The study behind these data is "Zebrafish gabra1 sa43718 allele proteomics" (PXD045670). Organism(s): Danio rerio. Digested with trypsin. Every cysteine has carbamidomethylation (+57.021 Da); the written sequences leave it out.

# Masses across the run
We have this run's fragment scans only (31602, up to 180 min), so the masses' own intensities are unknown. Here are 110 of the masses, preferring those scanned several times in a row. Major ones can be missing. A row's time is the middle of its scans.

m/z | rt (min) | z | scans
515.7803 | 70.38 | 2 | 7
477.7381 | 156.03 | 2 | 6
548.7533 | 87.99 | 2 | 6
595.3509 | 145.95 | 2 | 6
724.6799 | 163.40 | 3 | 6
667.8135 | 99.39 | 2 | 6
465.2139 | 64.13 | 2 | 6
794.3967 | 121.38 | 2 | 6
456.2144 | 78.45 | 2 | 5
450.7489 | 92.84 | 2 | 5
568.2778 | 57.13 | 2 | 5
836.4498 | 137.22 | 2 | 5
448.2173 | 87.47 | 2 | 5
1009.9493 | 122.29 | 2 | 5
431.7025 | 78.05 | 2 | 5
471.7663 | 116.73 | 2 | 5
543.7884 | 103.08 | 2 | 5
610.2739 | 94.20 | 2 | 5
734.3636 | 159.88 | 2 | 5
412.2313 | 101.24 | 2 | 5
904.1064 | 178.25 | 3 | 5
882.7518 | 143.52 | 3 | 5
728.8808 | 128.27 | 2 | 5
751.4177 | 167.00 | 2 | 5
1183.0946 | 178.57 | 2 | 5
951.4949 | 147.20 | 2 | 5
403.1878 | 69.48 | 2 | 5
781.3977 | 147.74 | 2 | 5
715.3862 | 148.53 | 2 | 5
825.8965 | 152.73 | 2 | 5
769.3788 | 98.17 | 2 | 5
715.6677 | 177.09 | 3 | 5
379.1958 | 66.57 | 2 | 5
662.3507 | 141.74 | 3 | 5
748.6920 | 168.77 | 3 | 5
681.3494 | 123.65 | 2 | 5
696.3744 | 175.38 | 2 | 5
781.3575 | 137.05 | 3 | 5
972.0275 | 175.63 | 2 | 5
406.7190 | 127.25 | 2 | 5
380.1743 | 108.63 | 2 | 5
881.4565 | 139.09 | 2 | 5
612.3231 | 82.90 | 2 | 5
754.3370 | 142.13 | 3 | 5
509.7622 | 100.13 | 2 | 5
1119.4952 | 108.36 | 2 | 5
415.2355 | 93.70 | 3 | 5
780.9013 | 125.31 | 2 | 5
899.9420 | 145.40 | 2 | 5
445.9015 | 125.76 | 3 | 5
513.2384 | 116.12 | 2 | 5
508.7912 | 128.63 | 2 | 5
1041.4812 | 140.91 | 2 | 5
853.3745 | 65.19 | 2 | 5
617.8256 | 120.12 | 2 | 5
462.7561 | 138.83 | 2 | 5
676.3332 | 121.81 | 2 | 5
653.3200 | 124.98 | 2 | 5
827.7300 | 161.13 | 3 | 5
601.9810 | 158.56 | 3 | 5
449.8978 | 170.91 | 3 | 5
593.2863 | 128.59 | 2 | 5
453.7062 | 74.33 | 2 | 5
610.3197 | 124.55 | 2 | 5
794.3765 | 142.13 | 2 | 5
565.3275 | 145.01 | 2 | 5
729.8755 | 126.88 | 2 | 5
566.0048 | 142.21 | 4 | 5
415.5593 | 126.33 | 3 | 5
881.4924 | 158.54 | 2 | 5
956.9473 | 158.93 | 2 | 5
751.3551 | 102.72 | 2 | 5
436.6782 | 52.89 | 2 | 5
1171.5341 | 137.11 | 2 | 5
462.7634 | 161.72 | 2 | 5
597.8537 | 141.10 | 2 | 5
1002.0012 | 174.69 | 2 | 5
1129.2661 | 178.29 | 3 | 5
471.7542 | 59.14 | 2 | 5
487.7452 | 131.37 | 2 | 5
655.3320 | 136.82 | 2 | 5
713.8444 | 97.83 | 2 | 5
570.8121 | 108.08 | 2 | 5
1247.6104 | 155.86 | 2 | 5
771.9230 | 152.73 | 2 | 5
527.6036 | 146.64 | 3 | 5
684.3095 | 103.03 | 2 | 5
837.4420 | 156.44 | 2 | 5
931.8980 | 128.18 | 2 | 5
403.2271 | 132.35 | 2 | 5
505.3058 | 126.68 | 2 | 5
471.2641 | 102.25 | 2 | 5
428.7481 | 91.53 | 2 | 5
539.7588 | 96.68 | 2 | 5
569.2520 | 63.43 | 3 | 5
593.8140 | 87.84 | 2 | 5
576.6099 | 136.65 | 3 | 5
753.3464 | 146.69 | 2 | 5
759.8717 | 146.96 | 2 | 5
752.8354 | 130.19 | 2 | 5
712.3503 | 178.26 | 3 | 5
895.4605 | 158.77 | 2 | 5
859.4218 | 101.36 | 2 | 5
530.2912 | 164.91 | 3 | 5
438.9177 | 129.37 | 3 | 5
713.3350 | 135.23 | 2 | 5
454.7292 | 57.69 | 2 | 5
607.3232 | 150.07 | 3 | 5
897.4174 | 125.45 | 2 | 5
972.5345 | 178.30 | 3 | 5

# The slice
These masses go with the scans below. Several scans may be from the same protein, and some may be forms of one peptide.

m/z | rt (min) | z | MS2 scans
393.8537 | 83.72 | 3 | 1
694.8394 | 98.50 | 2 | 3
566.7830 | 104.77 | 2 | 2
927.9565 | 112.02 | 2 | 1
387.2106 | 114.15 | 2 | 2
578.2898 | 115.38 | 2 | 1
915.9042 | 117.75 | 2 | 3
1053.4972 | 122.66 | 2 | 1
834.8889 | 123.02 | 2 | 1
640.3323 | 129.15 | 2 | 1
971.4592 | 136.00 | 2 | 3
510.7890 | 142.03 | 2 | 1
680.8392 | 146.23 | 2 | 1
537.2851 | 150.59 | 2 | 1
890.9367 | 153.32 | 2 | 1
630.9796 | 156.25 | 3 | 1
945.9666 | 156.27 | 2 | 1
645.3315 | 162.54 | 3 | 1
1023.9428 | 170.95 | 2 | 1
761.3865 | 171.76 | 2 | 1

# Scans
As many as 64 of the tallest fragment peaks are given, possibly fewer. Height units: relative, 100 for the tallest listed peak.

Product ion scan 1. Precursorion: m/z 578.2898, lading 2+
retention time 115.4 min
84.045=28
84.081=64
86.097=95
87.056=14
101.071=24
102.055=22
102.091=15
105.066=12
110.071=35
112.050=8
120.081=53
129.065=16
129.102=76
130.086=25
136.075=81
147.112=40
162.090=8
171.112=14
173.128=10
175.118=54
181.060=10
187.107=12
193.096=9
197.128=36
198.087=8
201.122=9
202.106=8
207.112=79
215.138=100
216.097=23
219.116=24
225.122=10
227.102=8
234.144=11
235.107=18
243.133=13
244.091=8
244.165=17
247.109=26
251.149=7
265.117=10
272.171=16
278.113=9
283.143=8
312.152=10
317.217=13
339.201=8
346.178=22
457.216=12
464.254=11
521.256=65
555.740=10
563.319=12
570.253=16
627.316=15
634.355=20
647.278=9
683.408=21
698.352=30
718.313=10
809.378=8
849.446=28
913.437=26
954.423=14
Annotation:
a2+	215.14
imm. L/I	86.10
imm. Y	136.08
y1-H2O+	129.10
imm. K-NH3	84.08
y1+	147.11
y6+	698.35
imm. E-H2O	84.05
y8-CH4SO+	849.45
y8+	913.44
y1-NH3+	130.09
imm. Q	101.07
a1+	102.06
y6-CH4SO+	634.36
y5+	627.32
y3+	317.22
b2+	243.13
y5-CH4SO+	563.32
y4+	464.25
b2-H2O+	225.12
b3-H2O+	312.15
y7-NH3+	809.38
Leading candidate: EISQAYM[Oxidation]GLK
Confidence: 99%
Could also be: nothing close

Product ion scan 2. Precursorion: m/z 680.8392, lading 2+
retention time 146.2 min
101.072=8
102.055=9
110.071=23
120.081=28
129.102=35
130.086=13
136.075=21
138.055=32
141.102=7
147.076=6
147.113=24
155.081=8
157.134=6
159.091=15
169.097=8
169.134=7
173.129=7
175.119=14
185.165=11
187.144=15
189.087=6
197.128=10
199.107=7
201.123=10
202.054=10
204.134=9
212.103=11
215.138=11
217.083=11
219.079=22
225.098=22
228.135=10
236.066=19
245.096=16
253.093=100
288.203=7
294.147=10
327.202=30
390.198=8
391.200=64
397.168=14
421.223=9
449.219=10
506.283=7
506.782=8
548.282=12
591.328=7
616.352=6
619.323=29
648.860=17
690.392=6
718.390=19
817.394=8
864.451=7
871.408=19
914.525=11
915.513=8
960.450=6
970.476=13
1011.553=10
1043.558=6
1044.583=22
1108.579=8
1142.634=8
Annotation:
b2+	253.09
y3+	391.20
y1-H2O+	129.10
y3-CH4SO+	327.20
internal-PFGFVA	619.32
imm. F	120.08
y1+	147.11
imm. H	110.07
a2+	225.10
y10-CH4SO+	1044.58
b8+	871.41
b9+	970.48
y1-NH3+	130.09
internal-PFGFV	548.28
internal-PFGF	449.22
y2+	294.15
y10+	1108.58
Leading candidate: DHPFGFVAVPM[Oxidation]K
Confidence: 99%
Could also be: nothing close

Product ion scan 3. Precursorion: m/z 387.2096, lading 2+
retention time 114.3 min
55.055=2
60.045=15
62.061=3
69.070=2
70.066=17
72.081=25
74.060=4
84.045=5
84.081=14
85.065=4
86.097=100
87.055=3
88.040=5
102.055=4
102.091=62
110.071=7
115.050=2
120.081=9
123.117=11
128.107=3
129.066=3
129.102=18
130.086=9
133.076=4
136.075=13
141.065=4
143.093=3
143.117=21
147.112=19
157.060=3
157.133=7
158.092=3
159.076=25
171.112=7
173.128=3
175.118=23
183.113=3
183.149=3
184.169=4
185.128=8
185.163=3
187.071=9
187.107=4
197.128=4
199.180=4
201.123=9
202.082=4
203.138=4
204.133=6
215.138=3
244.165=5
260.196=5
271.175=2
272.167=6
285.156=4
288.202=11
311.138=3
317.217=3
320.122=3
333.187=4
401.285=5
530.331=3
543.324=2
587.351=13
Annotation:
imm. L/I	86.10
a2+	159.08
y1+	175.12
y5+	587.35
y2+	288.20
b2+	187.07
imm. E-H2O	84.05
y3+	401.29
a1+	88.04
imm. E	102.06
y1-NH3+	158.09
y4+	530.33
y2-NH3+	271.18
Leading candidate: DAGELLR
Confidence: 99%
Could also be: nothing close

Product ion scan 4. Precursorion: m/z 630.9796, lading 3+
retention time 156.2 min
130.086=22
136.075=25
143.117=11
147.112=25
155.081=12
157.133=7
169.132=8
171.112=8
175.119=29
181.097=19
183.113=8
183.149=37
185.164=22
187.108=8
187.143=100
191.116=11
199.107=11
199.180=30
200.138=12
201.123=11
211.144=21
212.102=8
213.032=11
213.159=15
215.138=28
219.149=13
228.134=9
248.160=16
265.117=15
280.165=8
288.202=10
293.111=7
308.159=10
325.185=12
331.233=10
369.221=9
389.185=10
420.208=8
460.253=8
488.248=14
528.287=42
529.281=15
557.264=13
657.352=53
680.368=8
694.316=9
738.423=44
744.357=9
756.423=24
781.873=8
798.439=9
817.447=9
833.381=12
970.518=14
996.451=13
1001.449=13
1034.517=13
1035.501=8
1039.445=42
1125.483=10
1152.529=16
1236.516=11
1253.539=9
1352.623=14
Annotation:
a2+	187.14
b2+	215.14
imm. Y	136.08
y1+	147.11
y1-NH3+	130.09
y2+	248.16
y11+	1352.62
y5+	557.26
y8+	996.45
internal-INP	325.19
y7+	833.38
y10-NH3+	1236.52
y9+	1125.48
y10+	1253.54
y13++	781.87
y4+	420.21
Leading candidate: TINPIVQEYFEHGDTK
Confidence: 99%
Could also be: nothing close
Further peaks fit a co-eluting peptide: AFTGREFDDLPLPQQR, charge 3, m/z 630.65; its peaks: y1+ 175.12, y4+ 528.29, y6+ 738.42, b9+ 1039.45, b10+ 1152.53

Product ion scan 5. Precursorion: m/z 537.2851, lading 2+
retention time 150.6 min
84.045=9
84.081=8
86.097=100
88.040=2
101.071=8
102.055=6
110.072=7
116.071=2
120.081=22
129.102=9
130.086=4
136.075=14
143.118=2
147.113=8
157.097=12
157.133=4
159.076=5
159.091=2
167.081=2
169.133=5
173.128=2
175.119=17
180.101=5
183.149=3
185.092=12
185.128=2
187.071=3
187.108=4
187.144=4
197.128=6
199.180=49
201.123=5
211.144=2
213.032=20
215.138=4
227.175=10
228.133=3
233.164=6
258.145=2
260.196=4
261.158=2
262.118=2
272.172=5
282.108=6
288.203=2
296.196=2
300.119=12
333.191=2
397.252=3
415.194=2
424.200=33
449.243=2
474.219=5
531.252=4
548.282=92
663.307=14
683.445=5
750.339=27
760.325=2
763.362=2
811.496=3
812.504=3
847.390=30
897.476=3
Annotation:
imm. L/I	86.10
y4+	548.28
a2+	199.18
y7++	424.20
y7+	847.39
y6+	750.34
imm. F	120.08
y1+	175.12
y5+	663.31
internal-PSD	300.12
internal-PS-CO	157.10
internal-PS	185.09
b2+	227.18
imm. E-H2O	84.05
imm. E	102.06
internal-PSD-H2O	282.11
y4-NH3+	531.25
internal-LP-CO	183.15
internal-LP	211.14
internal-PS-H2O	167.08
y7-H2O++	415.19
imm. D	88.04
Leading candidate: LLPSDPFER
Confidence: 99%
Could also be: nothing close

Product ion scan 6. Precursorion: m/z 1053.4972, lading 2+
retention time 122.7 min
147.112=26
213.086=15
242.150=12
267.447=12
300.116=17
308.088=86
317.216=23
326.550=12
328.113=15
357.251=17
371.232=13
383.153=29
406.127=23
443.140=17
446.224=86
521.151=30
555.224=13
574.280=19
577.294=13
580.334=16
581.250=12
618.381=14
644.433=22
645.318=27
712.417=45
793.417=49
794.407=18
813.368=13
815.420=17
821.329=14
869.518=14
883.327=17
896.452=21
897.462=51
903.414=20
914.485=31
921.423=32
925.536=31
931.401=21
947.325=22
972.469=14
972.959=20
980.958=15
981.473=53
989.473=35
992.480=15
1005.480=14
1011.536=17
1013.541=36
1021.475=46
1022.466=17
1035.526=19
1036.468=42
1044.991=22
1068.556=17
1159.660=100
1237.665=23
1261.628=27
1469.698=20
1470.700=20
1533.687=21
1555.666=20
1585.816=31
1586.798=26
Annotation:
y11+	1159.66
y15++	793.42
y15+	1585.82
y9+	925.54
b4+	521.15
y1+	147.11
b3+	406.13
y3+	317.22
precursor-NH3++	1044.99
b8+	947.33
internal-DPDD	443.14
b8-CH4SO+	883.33
y11++	580.33
internal-DPD	328.11
b2-CH4SO+	213.09
y6+	618.38
Leading candidate: M[Oxidation]EEDPDDVPHGHITSLAVK
Confidence: 90%
Could also be: nothing close

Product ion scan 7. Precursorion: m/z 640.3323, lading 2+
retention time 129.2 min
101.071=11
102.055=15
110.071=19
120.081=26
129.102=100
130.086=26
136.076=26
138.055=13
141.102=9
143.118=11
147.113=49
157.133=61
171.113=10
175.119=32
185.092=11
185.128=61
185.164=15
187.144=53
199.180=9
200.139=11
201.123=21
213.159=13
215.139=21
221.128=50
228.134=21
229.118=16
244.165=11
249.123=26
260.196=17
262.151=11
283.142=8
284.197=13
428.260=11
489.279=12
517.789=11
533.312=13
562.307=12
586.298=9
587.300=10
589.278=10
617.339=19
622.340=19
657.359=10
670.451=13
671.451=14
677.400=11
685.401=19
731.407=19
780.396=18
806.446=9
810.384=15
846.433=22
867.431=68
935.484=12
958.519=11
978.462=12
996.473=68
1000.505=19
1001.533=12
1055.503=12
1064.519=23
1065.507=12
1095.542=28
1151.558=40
Annotation:
y8+	996.47
y7+	867.43
a2+	157.13
b2+	185.13
y1+	175.12
y9+	1095.54
imm. Y	136.08
b9-H2O+	1000.51
y5+	617.34
y6+	780.40
imm. E	102.06
b3+	284.20
y4+	489.28
y8-H2O+	978.46
imm. Q	101.07
y2+	262.15
Leading candidate: ALVESYQNLSR
Confidence: 90%
Could also be: nothing close
Further peaks fit a co-eluting peptide: KSEEEIEFLR, charge 2, m/z 640.33; its peaks: y5+ 677.40, y6+ 806.45, y7+ 935.48, y8+ 1064.52, y9+ 1151.56

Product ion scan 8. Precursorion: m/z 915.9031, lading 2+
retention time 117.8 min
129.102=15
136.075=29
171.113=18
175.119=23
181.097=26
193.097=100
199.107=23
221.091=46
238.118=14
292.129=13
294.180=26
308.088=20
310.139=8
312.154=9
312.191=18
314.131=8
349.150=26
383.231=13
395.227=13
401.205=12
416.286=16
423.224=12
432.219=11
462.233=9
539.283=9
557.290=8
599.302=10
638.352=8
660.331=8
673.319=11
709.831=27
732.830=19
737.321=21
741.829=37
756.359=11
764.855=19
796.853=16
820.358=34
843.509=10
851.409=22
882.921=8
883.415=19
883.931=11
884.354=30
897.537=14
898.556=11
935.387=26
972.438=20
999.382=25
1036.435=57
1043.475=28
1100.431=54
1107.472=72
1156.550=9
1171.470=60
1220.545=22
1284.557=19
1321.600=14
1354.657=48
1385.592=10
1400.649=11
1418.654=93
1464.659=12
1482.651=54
Annotation:
imm. Y	136.08
y7+	851.41
b2+	171.11
y1-H2O+	129.10
Leading candidate: VAEYCENNYVQAQDK
Confidence: 60%
Could also be: nothing close

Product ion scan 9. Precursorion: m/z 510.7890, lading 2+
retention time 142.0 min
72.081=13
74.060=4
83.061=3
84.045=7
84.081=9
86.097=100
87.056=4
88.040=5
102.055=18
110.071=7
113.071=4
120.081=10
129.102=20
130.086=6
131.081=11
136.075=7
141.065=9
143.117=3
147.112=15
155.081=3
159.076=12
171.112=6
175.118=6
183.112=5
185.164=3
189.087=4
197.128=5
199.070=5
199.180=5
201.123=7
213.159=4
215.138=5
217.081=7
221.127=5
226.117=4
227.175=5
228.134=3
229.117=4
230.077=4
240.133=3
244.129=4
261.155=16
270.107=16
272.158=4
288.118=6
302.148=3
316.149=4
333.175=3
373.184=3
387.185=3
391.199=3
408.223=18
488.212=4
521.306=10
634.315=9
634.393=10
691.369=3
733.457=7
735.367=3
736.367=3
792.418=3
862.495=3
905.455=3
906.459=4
Annotation:
imm. L/I	86.10
y1-H2O+	129.10
imm. E	102.06
y3+	408.22
y2+	261.16
b3-H2O+	270.11
y1+	147.11
imm. V	72.08
b2+	159.08
a2+	131.08
imm. F	120.08
y4+	521.31
y5+	634.39
imm. K-NH3	84.08
b2-H2O+	141.07
imm. E-H2O	84.05
internal-EV-CO	201.12
y6+	733.46
internal-SE	217.08
b3+	288.12
y1-NH3+	130.09
internal-LL	227.18
internal-SE-H2O	199.07
internal-LL-CO	199.18
imm. N	87.06
internal-VL	213.16
y2-NH3+	244.13
internal-SEV	316.15
internal-SE-CO	189.09
internal-EV	229.12
y3-NH3+	391.20
internal-VL-CO	185.16
b4+	387.19
y7+	862.50
Leading candidate: ASEVLLFNK
Confidence: 99%
Could also be: nothing close

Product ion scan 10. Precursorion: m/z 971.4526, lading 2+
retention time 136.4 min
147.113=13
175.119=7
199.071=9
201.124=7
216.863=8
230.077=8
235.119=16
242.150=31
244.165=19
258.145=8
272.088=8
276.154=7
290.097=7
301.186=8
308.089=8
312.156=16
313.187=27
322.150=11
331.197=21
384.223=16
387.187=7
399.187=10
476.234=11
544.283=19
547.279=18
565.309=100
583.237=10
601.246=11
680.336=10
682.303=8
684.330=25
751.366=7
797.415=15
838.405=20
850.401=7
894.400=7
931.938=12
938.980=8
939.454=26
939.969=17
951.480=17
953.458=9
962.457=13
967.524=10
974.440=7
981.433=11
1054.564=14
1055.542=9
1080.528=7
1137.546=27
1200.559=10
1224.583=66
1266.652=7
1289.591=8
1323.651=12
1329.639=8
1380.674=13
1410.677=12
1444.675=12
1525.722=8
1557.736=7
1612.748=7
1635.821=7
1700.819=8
Annotation:
y5+	565.31
y12+	1224.58
y11+	1137.55
y3-H2O+	313.19
y3+	331.20
y8+	838.41
y2+	244.17
y9+	951.48
internal-PH	235.12
b3-H2O+	312.16
y1+	147.11
precursor-H2O++	962.46
y13+	1323.65
y14+	1410.68
internal-PHS	322.15
b6-H2O+	601.25
b4-H2O+	399.19
y6+	680.34
b2-H2O+	199.07
internal-SDS-H2O	272.09
y15+	1525.72
internal-SDS	290.10
y10+	1080.53
internal-SL	201.12
y16+	1612.75
internal-SGEL	387.19
y7+	751.37
Leading candidate: ESLSDSVSGELSADPHSPK
Confidence: 99%
Could also be: nothing close
Further peaks fit a co-eluting peptide: LQAALDM[Oxidation]QSGIIHAAEEK, charge 2, m/z 971.00; its peaks: b2+ 242.15, y2+ 276.15, b4+ 384.22, y4+ 476.23, y6+ 684.33, y7+ 797.42, y9+ 967.52, y12+ 1329.64, y13+ 1444.68

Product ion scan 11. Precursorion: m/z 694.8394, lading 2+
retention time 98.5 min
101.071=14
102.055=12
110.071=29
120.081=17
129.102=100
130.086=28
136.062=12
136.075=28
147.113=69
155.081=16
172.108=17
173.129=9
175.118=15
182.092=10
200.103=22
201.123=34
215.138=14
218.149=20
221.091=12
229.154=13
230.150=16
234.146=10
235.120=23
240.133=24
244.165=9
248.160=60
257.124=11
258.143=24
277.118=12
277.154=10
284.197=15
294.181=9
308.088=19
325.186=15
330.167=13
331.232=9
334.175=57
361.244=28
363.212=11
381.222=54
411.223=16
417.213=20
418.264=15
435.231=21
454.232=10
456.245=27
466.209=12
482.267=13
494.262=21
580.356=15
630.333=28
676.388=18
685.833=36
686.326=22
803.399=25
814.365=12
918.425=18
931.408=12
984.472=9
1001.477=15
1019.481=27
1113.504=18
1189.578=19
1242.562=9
Annotation:
y1-H2O+	129.10
y1+	147.11
y3+	381.22
precursor-H2O++	685.83
imm. H	110.07
imm. Y	136.08
y1-NH3+	130.09
y9+	1019.48
y7+	803.40
precursor-NH3++	686.33
b2+	200.10
y11+	1189.58
y8+	918.43
a2+	172.11
y9-H2O+	1001.48
a1+	101.07
y4+	482.27
internal-LTD	330.17
y3-H2O+	363.21
b3+	257.12
b2-H2O+	182.09
b5-NH3+	454.23
b12+	1242.56
Leading candidate: QAGLTDTGYTPHK
Confidence: 90%
Could also be: nothing close

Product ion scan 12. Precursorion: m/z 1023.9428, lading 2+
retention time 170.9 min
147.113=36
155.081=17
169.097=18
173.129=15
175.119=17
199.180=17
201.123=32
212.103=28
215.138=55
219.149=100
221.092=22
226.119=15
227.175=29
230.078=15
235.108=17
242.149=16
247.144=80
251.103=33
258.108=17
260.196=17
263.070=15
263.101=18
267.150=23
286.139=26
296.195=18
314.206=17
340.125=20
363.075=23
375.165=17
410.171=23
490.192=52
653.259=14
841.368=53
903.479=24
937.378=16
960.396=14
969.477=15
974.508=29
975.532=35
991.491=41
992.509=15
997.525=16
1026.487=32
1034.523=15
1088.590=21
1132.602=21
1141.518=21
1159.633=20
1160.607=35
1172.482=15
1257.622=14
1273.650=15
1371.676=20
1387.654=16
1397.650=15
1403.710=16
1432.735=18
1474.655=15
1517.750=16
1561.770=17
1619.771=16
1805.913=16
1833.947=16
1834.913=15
Annotation:
a2+	219.15
b2+	247.14
y7+	841.37
y9+	1026.49
y10+	1141.52
y13-CH4SO+	1474.66
y8+	969.48
Leading candidate: VFFDSYM[Oxidation]DGKPNYDYGL
Confidence: 90%
Could also be: nothing close

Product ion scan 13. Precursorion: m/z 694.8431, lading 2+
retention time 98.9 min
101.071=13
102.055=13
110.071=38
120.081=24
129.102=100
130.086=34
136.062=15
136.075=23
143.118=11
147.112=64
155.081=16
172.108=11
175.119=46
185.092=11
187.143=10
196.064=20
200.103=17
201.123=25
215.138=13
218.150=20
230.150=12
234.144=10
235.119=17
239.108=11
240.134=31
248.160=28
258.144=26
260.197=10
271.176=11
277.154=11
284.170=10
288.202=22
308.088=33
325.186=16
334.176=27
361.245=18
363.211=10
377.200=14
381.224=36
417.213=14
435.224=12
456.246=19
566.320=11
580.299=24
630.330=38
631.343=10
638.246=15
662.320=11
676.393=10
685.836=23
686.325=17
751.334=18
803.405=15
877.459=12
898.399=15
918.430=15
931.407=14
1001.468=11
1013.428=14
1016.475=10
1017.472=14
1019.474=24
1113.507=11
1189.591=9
The same precursor as scan 11 and at about the same time. Shared peaks include that scan's b2+, y1+, y3+, y7+, y8+, y9+ and y11+.
Annotation:
y1-H2O+	129.10
y1+	147.11
imm. H	110.07
y3+	381.22
y1-NH3+	130.09
y9+	1019.47
precursor-H2O++	685.84
imm. Y	136.08
precursor-NH3++	686.33
b2+	200.10
y7+	803.41
y8+	918.43
a1+	101.07
a2+	172.11
y9-H2O+	1001.47
y3-H2O+	363.21
y2+	284.17
y11+	1189.59
Leading candidate: QAGLTDTGYTPHK
Confidence: 99%
Could also be: nothing close

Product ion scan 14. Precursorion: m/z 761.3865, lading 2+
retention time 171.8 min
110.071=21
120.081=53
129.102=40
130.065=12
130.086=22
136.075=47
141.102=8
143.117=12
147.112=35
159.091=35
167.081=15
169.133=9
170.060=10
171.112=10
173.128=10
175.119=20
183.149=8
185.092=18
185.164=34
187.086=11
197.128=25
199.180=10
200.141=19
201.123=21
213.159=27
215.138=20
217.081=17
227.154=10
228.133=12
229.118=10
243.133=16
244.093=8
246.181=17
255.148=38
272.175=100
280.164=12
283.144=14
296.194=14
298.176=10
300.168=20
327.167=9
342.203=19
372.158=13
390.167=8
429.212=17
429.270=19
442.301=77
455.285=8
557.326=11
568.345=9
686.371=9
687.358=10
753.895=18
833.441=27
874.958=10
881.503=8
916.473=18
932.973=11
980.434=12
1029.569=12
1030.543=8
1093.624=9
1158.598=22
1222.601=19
Annotation:
a2+	272.18
y4+	442.30
imm. F	120.08
y1-H2O+	129.10
imm. W	159.09
y1+	147.11
y7+	833.44
y10-CH4SO+	1158.60
y1-NH3+	130.09
b2+	300.17
y10+	1222.60
y8-CH4SO+	916.47
y2+	246.18
b3+	429.21
internal-PVV	296.19
internal-ELM[Oxidation]-H2O	372.16
y5+	557.33
y6+	686.37
internal-ELM[Oxidation]	390.17
Leading candidate: WIELM[Oxidation]FEDPVVK
Confidence: 99%
Could also be: nothing close

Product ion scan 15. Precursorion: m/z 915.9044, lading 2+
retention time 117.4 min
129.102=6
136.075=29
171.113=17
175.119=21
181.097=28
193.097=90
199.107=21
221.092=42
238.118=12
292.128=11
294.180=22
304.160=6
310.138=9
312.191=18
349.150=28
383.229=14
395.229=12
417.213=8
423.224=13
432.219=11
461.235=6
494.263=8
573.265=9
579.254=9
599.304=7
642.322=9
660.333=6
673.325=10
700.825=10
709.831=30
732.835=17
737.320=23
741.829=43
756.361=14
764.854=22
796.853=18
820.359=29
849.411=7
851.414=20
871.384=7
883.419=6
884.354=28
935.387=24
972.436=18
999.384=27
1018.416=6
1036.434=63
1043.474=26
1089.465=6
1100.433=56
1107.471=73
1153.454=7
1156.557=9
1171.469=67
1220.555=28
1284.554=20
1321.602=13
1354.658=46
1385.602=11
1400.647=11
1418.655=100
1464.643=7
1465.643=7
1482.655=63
Annotation:
imm. Y	136.08
y7+	851.41
b2+	171.11
y7-H2O++	417.21
y4+	461.24
y1-H2O+	129.10
Leading candidate: VAEYCENNYVQAQDK
Confidence: 60%
Could also be: nothing close

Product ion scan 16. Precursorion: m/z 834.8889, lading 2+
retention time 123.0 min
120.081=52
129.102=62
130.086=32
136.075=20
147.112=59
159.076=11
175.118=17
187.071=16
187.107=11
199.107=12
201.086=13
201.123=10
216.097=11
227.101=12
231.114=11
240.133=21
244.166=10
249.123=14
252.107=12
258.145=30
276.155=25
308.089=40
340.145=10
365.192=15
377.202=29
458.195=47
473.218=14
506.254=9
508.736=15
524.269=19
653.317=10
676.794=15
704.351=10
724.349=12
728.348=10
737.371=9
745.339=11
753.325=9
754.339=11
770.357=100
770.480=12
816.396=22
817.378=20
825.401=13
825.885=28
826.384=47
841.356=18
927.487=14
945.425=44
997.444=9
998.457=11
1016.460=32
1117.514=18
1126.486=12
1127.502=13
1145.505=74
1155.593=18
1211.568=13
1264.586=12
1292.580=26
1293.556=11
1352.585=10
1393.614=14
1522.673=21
Annotation:
b11+	1145.51
y1-H2O+	129.10
y1+	147.11
imm. F	120.08
precursor-NH3++	826.38
b4+	458.20
b9+	945.43
b10+	1016.46
y1-NH3+	130.09
y2-H2O+	258.15
y3+	377.20
precursor-H2O++	825.89
b12+	1292.58
y2+	276.16
b8+	816.40
b14+	1522.67
y4+	524.27
a11+	1117.51
internal-GE	187.07
b10++	508.74
b9++	473.22
internal-FT	249.12
b13+	1393.61
internal-AE	201.09
b11-H2O+	1127.50
y11+	1211.57
y6+	724.35
b10-H2O+	998.46
internal-VS	187.11
b7+	745.34
internal-FT-H2O	231.11
internal-GE-CO	159.08
y5+	653.32
b14-NH3++	753.33
y4-H2O+	506.25
Leading candidate: RGEDVSTAEAEFTEK
Confidence: 99%
Could also be: nothing close

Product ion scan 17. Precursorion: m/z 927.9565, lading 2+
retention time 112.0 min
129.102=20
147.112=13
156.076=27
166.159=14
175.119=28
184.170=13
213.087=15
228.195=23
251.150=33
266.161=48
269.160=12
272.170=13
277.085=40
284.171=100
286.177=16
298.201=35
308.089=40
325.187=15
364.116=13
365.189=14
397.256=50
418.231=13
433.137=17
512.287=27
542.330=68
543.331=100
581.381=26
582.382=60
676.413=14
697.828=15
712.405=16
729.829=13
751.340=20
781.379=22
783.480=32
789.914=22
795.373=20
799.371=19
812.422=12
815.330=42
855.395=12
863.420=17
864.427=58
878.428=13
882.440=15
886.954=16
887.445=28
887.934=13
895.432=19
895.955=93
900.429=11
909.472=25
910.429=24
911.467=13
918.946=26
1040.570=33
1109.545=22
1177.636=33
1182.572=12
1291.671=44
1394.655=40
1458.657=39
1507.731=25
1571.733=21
Annotation:
y2+	284.17
precursor-CH4SO++	895.96
y3+	397.26
y2-H2O+	266.16
y11+	1291.67
b7+	815.33
b2+	277.09
b13-CH4SO+	1394.66
b13+	1458.66
y9+	1040.57
y10+	1177.64
y4+	512.29
precursor-H2O++	918.95
y8-H2O+	909.47
b14-CH4SO+	1507.73
y14++	789.91
b14+	1571.73
y1-H2O+	129.10
b7-CH4SO+	751.34
b4-H2O+	433.14
y6+	712.41
b2-CH4SO+	213.09
b3+	364.12
b13++	729.83
y1+	147.11
Leading candidate: M[Oxidation]ESSINHISQTVDIHK
Confidence: 99%
Could also be: nothing close

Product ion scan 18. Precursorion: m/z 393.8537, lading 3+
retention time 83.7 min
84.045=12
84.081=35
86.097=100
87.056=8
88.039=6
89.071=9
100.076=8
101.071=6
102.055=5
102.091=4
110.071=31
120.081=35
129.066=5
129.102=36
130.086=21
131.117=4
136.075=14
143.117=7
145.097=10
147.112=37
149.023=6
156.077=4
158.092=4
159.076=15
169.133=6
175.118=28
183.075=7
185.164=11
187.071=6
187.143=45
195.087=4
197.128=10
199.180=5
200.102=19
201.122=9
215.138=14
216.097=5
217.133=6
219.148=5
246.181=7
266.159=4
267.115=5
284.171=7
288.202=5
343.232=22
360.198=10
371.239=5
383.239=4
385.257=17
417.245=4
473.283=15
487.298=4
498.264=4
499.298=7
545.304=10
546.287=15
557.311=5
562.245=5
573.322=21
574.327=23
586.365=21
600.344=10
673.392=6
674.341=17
Annotation:
y1+	147.11
y1-H2O+	129.10
imm. K-NH3	84.08
imm. F	120.08
imm. H	110.07
y1-NH3+	130.09
a2+	145.10
imm. N	87.06
y2+	284.17
imm. D	88.04
y3+	383.24
y2-H2O+	266.16
y4+	498.26
Leading candidate: ATM[Oxidation]FNTDVHK
Confidence: 90%
Could also be: nothing close

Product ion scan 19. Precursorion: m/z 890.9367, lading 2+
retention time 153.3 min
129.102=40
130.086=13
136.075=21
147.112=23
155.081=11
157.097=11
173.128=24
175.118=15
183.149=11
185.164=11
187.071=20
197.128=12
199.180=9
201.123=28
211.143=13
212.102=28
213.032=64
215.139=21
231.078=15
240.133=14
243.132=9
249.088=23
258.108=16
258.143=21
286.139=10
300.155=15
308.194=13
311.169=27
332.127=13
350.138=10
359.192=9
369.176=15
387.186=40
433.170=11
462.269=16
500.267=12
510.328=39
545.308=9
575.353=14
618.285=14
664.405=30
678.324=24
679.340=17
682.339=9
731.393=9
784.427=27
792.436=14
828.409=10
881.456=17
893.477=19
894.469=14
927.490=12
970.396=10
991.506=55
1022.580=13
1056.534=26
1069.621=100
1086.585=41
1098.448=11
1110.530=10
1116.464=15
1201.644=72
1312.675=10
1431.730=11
Annotation:
y10+	1201.64
y8+	991.51
y9-H2O+	1086.59
y1-H2O+	129.10
b4-CH4SO+	387.19
y1+	147.11
y2-NH3+	258.14
imm. Y	136.08
b3-H2O+	332.13
y1-NH3+	130.09
internal-PLP	308.19
y12+	1431.73
b4-H2O+	433.17
y11-H2O+	1312.68
b3-CH4SO+	286.14
b3+	350.14
y6+	731.39
Leading candidate: TTM[Oxidation]TEPLPYIEDVQK
Confidence: 90%
Could also be: nothing close

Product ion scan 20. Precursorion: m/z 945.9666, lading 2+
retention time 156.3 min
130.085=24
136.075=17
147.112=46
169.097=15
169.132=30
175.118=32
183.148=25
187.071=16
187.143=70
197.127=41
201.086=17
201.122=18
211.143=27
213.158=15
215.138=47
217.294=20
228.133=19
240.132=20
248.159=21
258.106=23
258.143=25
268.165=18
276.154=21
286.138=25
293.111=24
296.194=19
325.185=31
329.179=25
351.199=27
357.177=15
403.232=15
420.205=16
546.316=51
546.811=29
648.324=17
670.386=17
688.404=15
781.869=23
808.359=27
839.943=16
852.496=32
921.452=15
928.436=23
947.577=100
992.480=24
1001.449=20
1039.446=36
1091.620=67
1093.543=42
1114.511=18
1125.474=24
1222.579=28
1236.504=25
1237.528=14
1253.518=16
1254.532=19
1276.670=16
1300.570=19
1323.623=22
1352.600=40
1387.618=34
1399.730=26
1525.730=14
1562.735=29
Same neutral mass as scan 4, at another charge and at about the same time. Shared peaks include that scan's b2+, y1+, y2+, y4+, y9+, y11+ and y13++.
Annotation:
a2+	187.14
b2+	215.14
y1+	147.11
b2-H2O+	197.13
y11+	1352.60
internal-INP	325.19
y13+	1562.74
b3+	329.18
y10-NH3+	1236.50
y1-NH3+	130.09
y9+	1125.47
y13++	781.87
y2+	248.16
imm. Y	136.08
y4+	420.21
Leading candidate: TINPIVQEYFEHGDTK
Confidence: 90%
Could also be: nothing close

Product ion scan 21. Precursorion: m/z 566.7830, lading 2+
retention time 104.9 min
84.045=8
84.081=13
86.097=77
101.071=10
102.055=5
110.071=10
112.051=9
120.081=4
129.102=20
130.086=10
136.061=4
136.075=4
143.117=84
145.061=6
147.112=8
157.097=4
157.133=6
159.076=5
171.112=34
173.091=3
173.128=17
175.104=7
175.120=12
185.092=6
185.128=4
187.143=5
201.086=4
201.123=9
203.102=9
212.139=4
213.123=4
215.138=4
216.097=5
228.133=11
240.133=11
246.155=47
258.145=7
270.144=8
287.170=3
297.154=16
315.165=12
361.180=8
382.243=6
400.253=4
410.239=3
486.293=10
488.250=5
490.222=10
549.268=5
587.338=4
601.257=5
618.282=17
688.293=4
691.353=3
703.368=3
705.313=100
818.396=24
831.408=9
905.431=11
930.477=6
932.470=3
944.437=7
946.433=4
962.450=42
Annotation:
y6+	705.31
a2+	143.12
imm. L/I	86.10
y2+	246.16
y9+	962.45
b2+	171.11
y7+	818.40
y5+	618.28
internal-SI-CO	173.13
b4-H2O+	297.15
y1+	175.12
b4+	315.17
y8+	905.43
b3+	228.13
internal-LGS-H2O	240.13
y4+	490.22
imm. Q	101.07
internal-SI	201.12
imm. E-H2O	84.05
y3+	361.18
internal-LGS	258.15
y9-H2O+	944.44
internal-GS	145.06
y5-NH3+	601.26
internal-SQ	216.10
imm. E	102.06
y6-NH3+	688.29
b5-H2O+	410.24
a4+	287.17
Leading candidate: GLGSISQEDAR
Confidence: 99%
Could also be: nothing close

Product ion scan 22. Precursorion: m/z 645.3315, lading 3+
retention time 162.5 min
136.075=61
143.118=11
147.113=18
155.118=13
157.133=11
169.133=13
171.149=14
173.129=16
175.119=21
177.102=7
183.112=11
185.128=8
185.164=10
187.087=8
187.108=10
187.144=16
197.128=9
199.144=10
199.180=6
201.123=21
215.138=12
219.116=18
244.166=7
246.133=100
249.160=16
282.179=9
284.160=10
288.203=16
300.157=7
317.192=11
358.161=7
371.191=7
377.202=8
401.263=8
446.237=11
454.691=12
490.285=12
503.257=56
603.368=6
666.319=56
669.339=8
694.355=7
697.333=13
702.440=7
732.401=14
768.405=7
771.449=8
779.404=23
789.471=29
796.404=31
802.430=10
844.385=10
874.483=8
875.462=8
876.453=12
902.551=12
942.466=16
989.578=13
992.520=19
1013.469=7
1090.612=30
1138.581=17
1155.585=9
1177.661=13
Annotation:
imm. Y	136.08
y6+	666.32
y5+	503.26
b7+	796.40
y7+	779.40
y1+	175.12
b9+	992.52
y10+	1138.58
y8+	942.47
b7-CH4SO+	732.40
b6+	697.33
y4+	446.24
a2+	157.13
y3+	317.19
b10+	1155.59
a6+	669.34
b2+	185.13
a7+	768.41
b3+	300.16
Leading candidate: LADM[Oxidation]LHVPVYLYGEAAR
Confidence: 99%
Could also be: nothing close
Further peaks fit a co-eluting peptide: ISTSLSVLLTEK, charge 2, m/z 645.88; its peaks: y1+ 147.11, b2+ 201.12, y3+ 377.20, y4+ 490.29, y5+ 603.37, y6+ 702.44, y7+ 789.47, y8+ 902.55, y11+ 1177.66

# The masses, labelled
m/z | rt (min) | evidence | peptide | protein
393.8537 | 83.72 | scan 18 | ATM[Oxidation]FNTDVHK | gsto2
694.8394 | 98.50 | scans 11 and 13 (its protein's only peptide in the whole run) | QAGLTDTGYTPHK | p33monox (rests on one peptide)
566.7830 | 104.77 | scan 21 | GLGSISQEDAR | eci2
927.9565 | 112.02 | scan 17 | M[Oxidation]ESSINHISQTVDIHK | abi1b
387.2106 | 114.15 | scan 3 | DAGELLR | eci2
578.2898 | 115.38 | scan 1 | EISQAYM[Oxidation]GLK | myo5aa
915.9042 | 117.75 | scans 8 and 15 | VAEYCENNYVQAQDK (uncertain) | abi1b, if the peptide is right
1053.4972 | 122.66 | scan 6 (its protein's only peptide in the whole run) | M[Oxidation]EEDPDDVPHGHITSLAVK | naa10 (rests on one peptide)
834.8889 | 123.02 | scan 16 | RGEDVSTAEAEFTEK | gsto2
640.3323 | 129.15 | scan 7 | ALVESYQNLSR | abi1b
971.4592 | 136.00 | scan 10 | ESLSDSVSGELSADPHSPK | pdcd4a
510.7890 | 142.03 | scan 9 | ASEVLLFNK | eci2
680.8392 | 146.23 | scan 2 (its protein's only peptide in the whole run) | DHPFGFVAVPM[Oxidation]K | ube2ia (rests on one peptide)
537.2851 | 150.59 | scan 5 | LLPSDPFER | gsto2
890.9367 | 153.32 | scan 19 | TTM[Oxidation]TEPLPYIEDVQK | myo5aa
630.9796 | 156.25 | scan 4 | TINPIVQEYFEHGDTK | pdcd4a
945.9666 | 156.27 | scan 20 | TINPIVQEYFEHGDTK | pdcd4a
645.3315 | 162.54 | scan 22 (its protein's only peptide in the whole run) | LADM[Oxidation]LHVPVYLYGEAAR | ftcd (rests on one peptide)
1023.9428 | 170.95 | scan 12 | VFFDSYM[Oxidation]DGKPNYDYGL | gsto2
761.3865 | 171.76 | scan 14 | WIELM[Oxidation]FEDPVVK | gsto2

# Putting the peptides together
- Scans 1 and 19: 2 peptides of Unconventional myosin-Va (myo5aa, A0AB32TCA7). These scans cover residues 1284-1298 and 1304-1313 of its 1870 residues.
- Scans 3, 9 and 21: 3 peptides of Enoyl-CoA delta isomerase 2 isoform X1 (eci2, A0AC58IQ61). These scans cover residues 63-73, 182-188 and 259-267 of its 357 residues.
- Scans 4, 10 and 20: 2 peptides of Programmed cell death protein 4 (pdcd4a, F1QBM2). These scans cover residues 76-94 and 168-183 of its 467 residues.
- Scans 5, 12, 14, 16 and 18: 5 peptides of Glutathione S-transferase omega (gsto2, A0AB32T4I1). These scans cover residues 157-165, 191-205 and 258-296 of its 296 residues.
- Scans 7 and 17: 2 peptides of Abl interactor 1b isoform X1 (abi1b, A0A286YAJ7). These scans cover residues 31-41 and 99-114 of its 507 residues. Scans 8 and 15 may belong here too.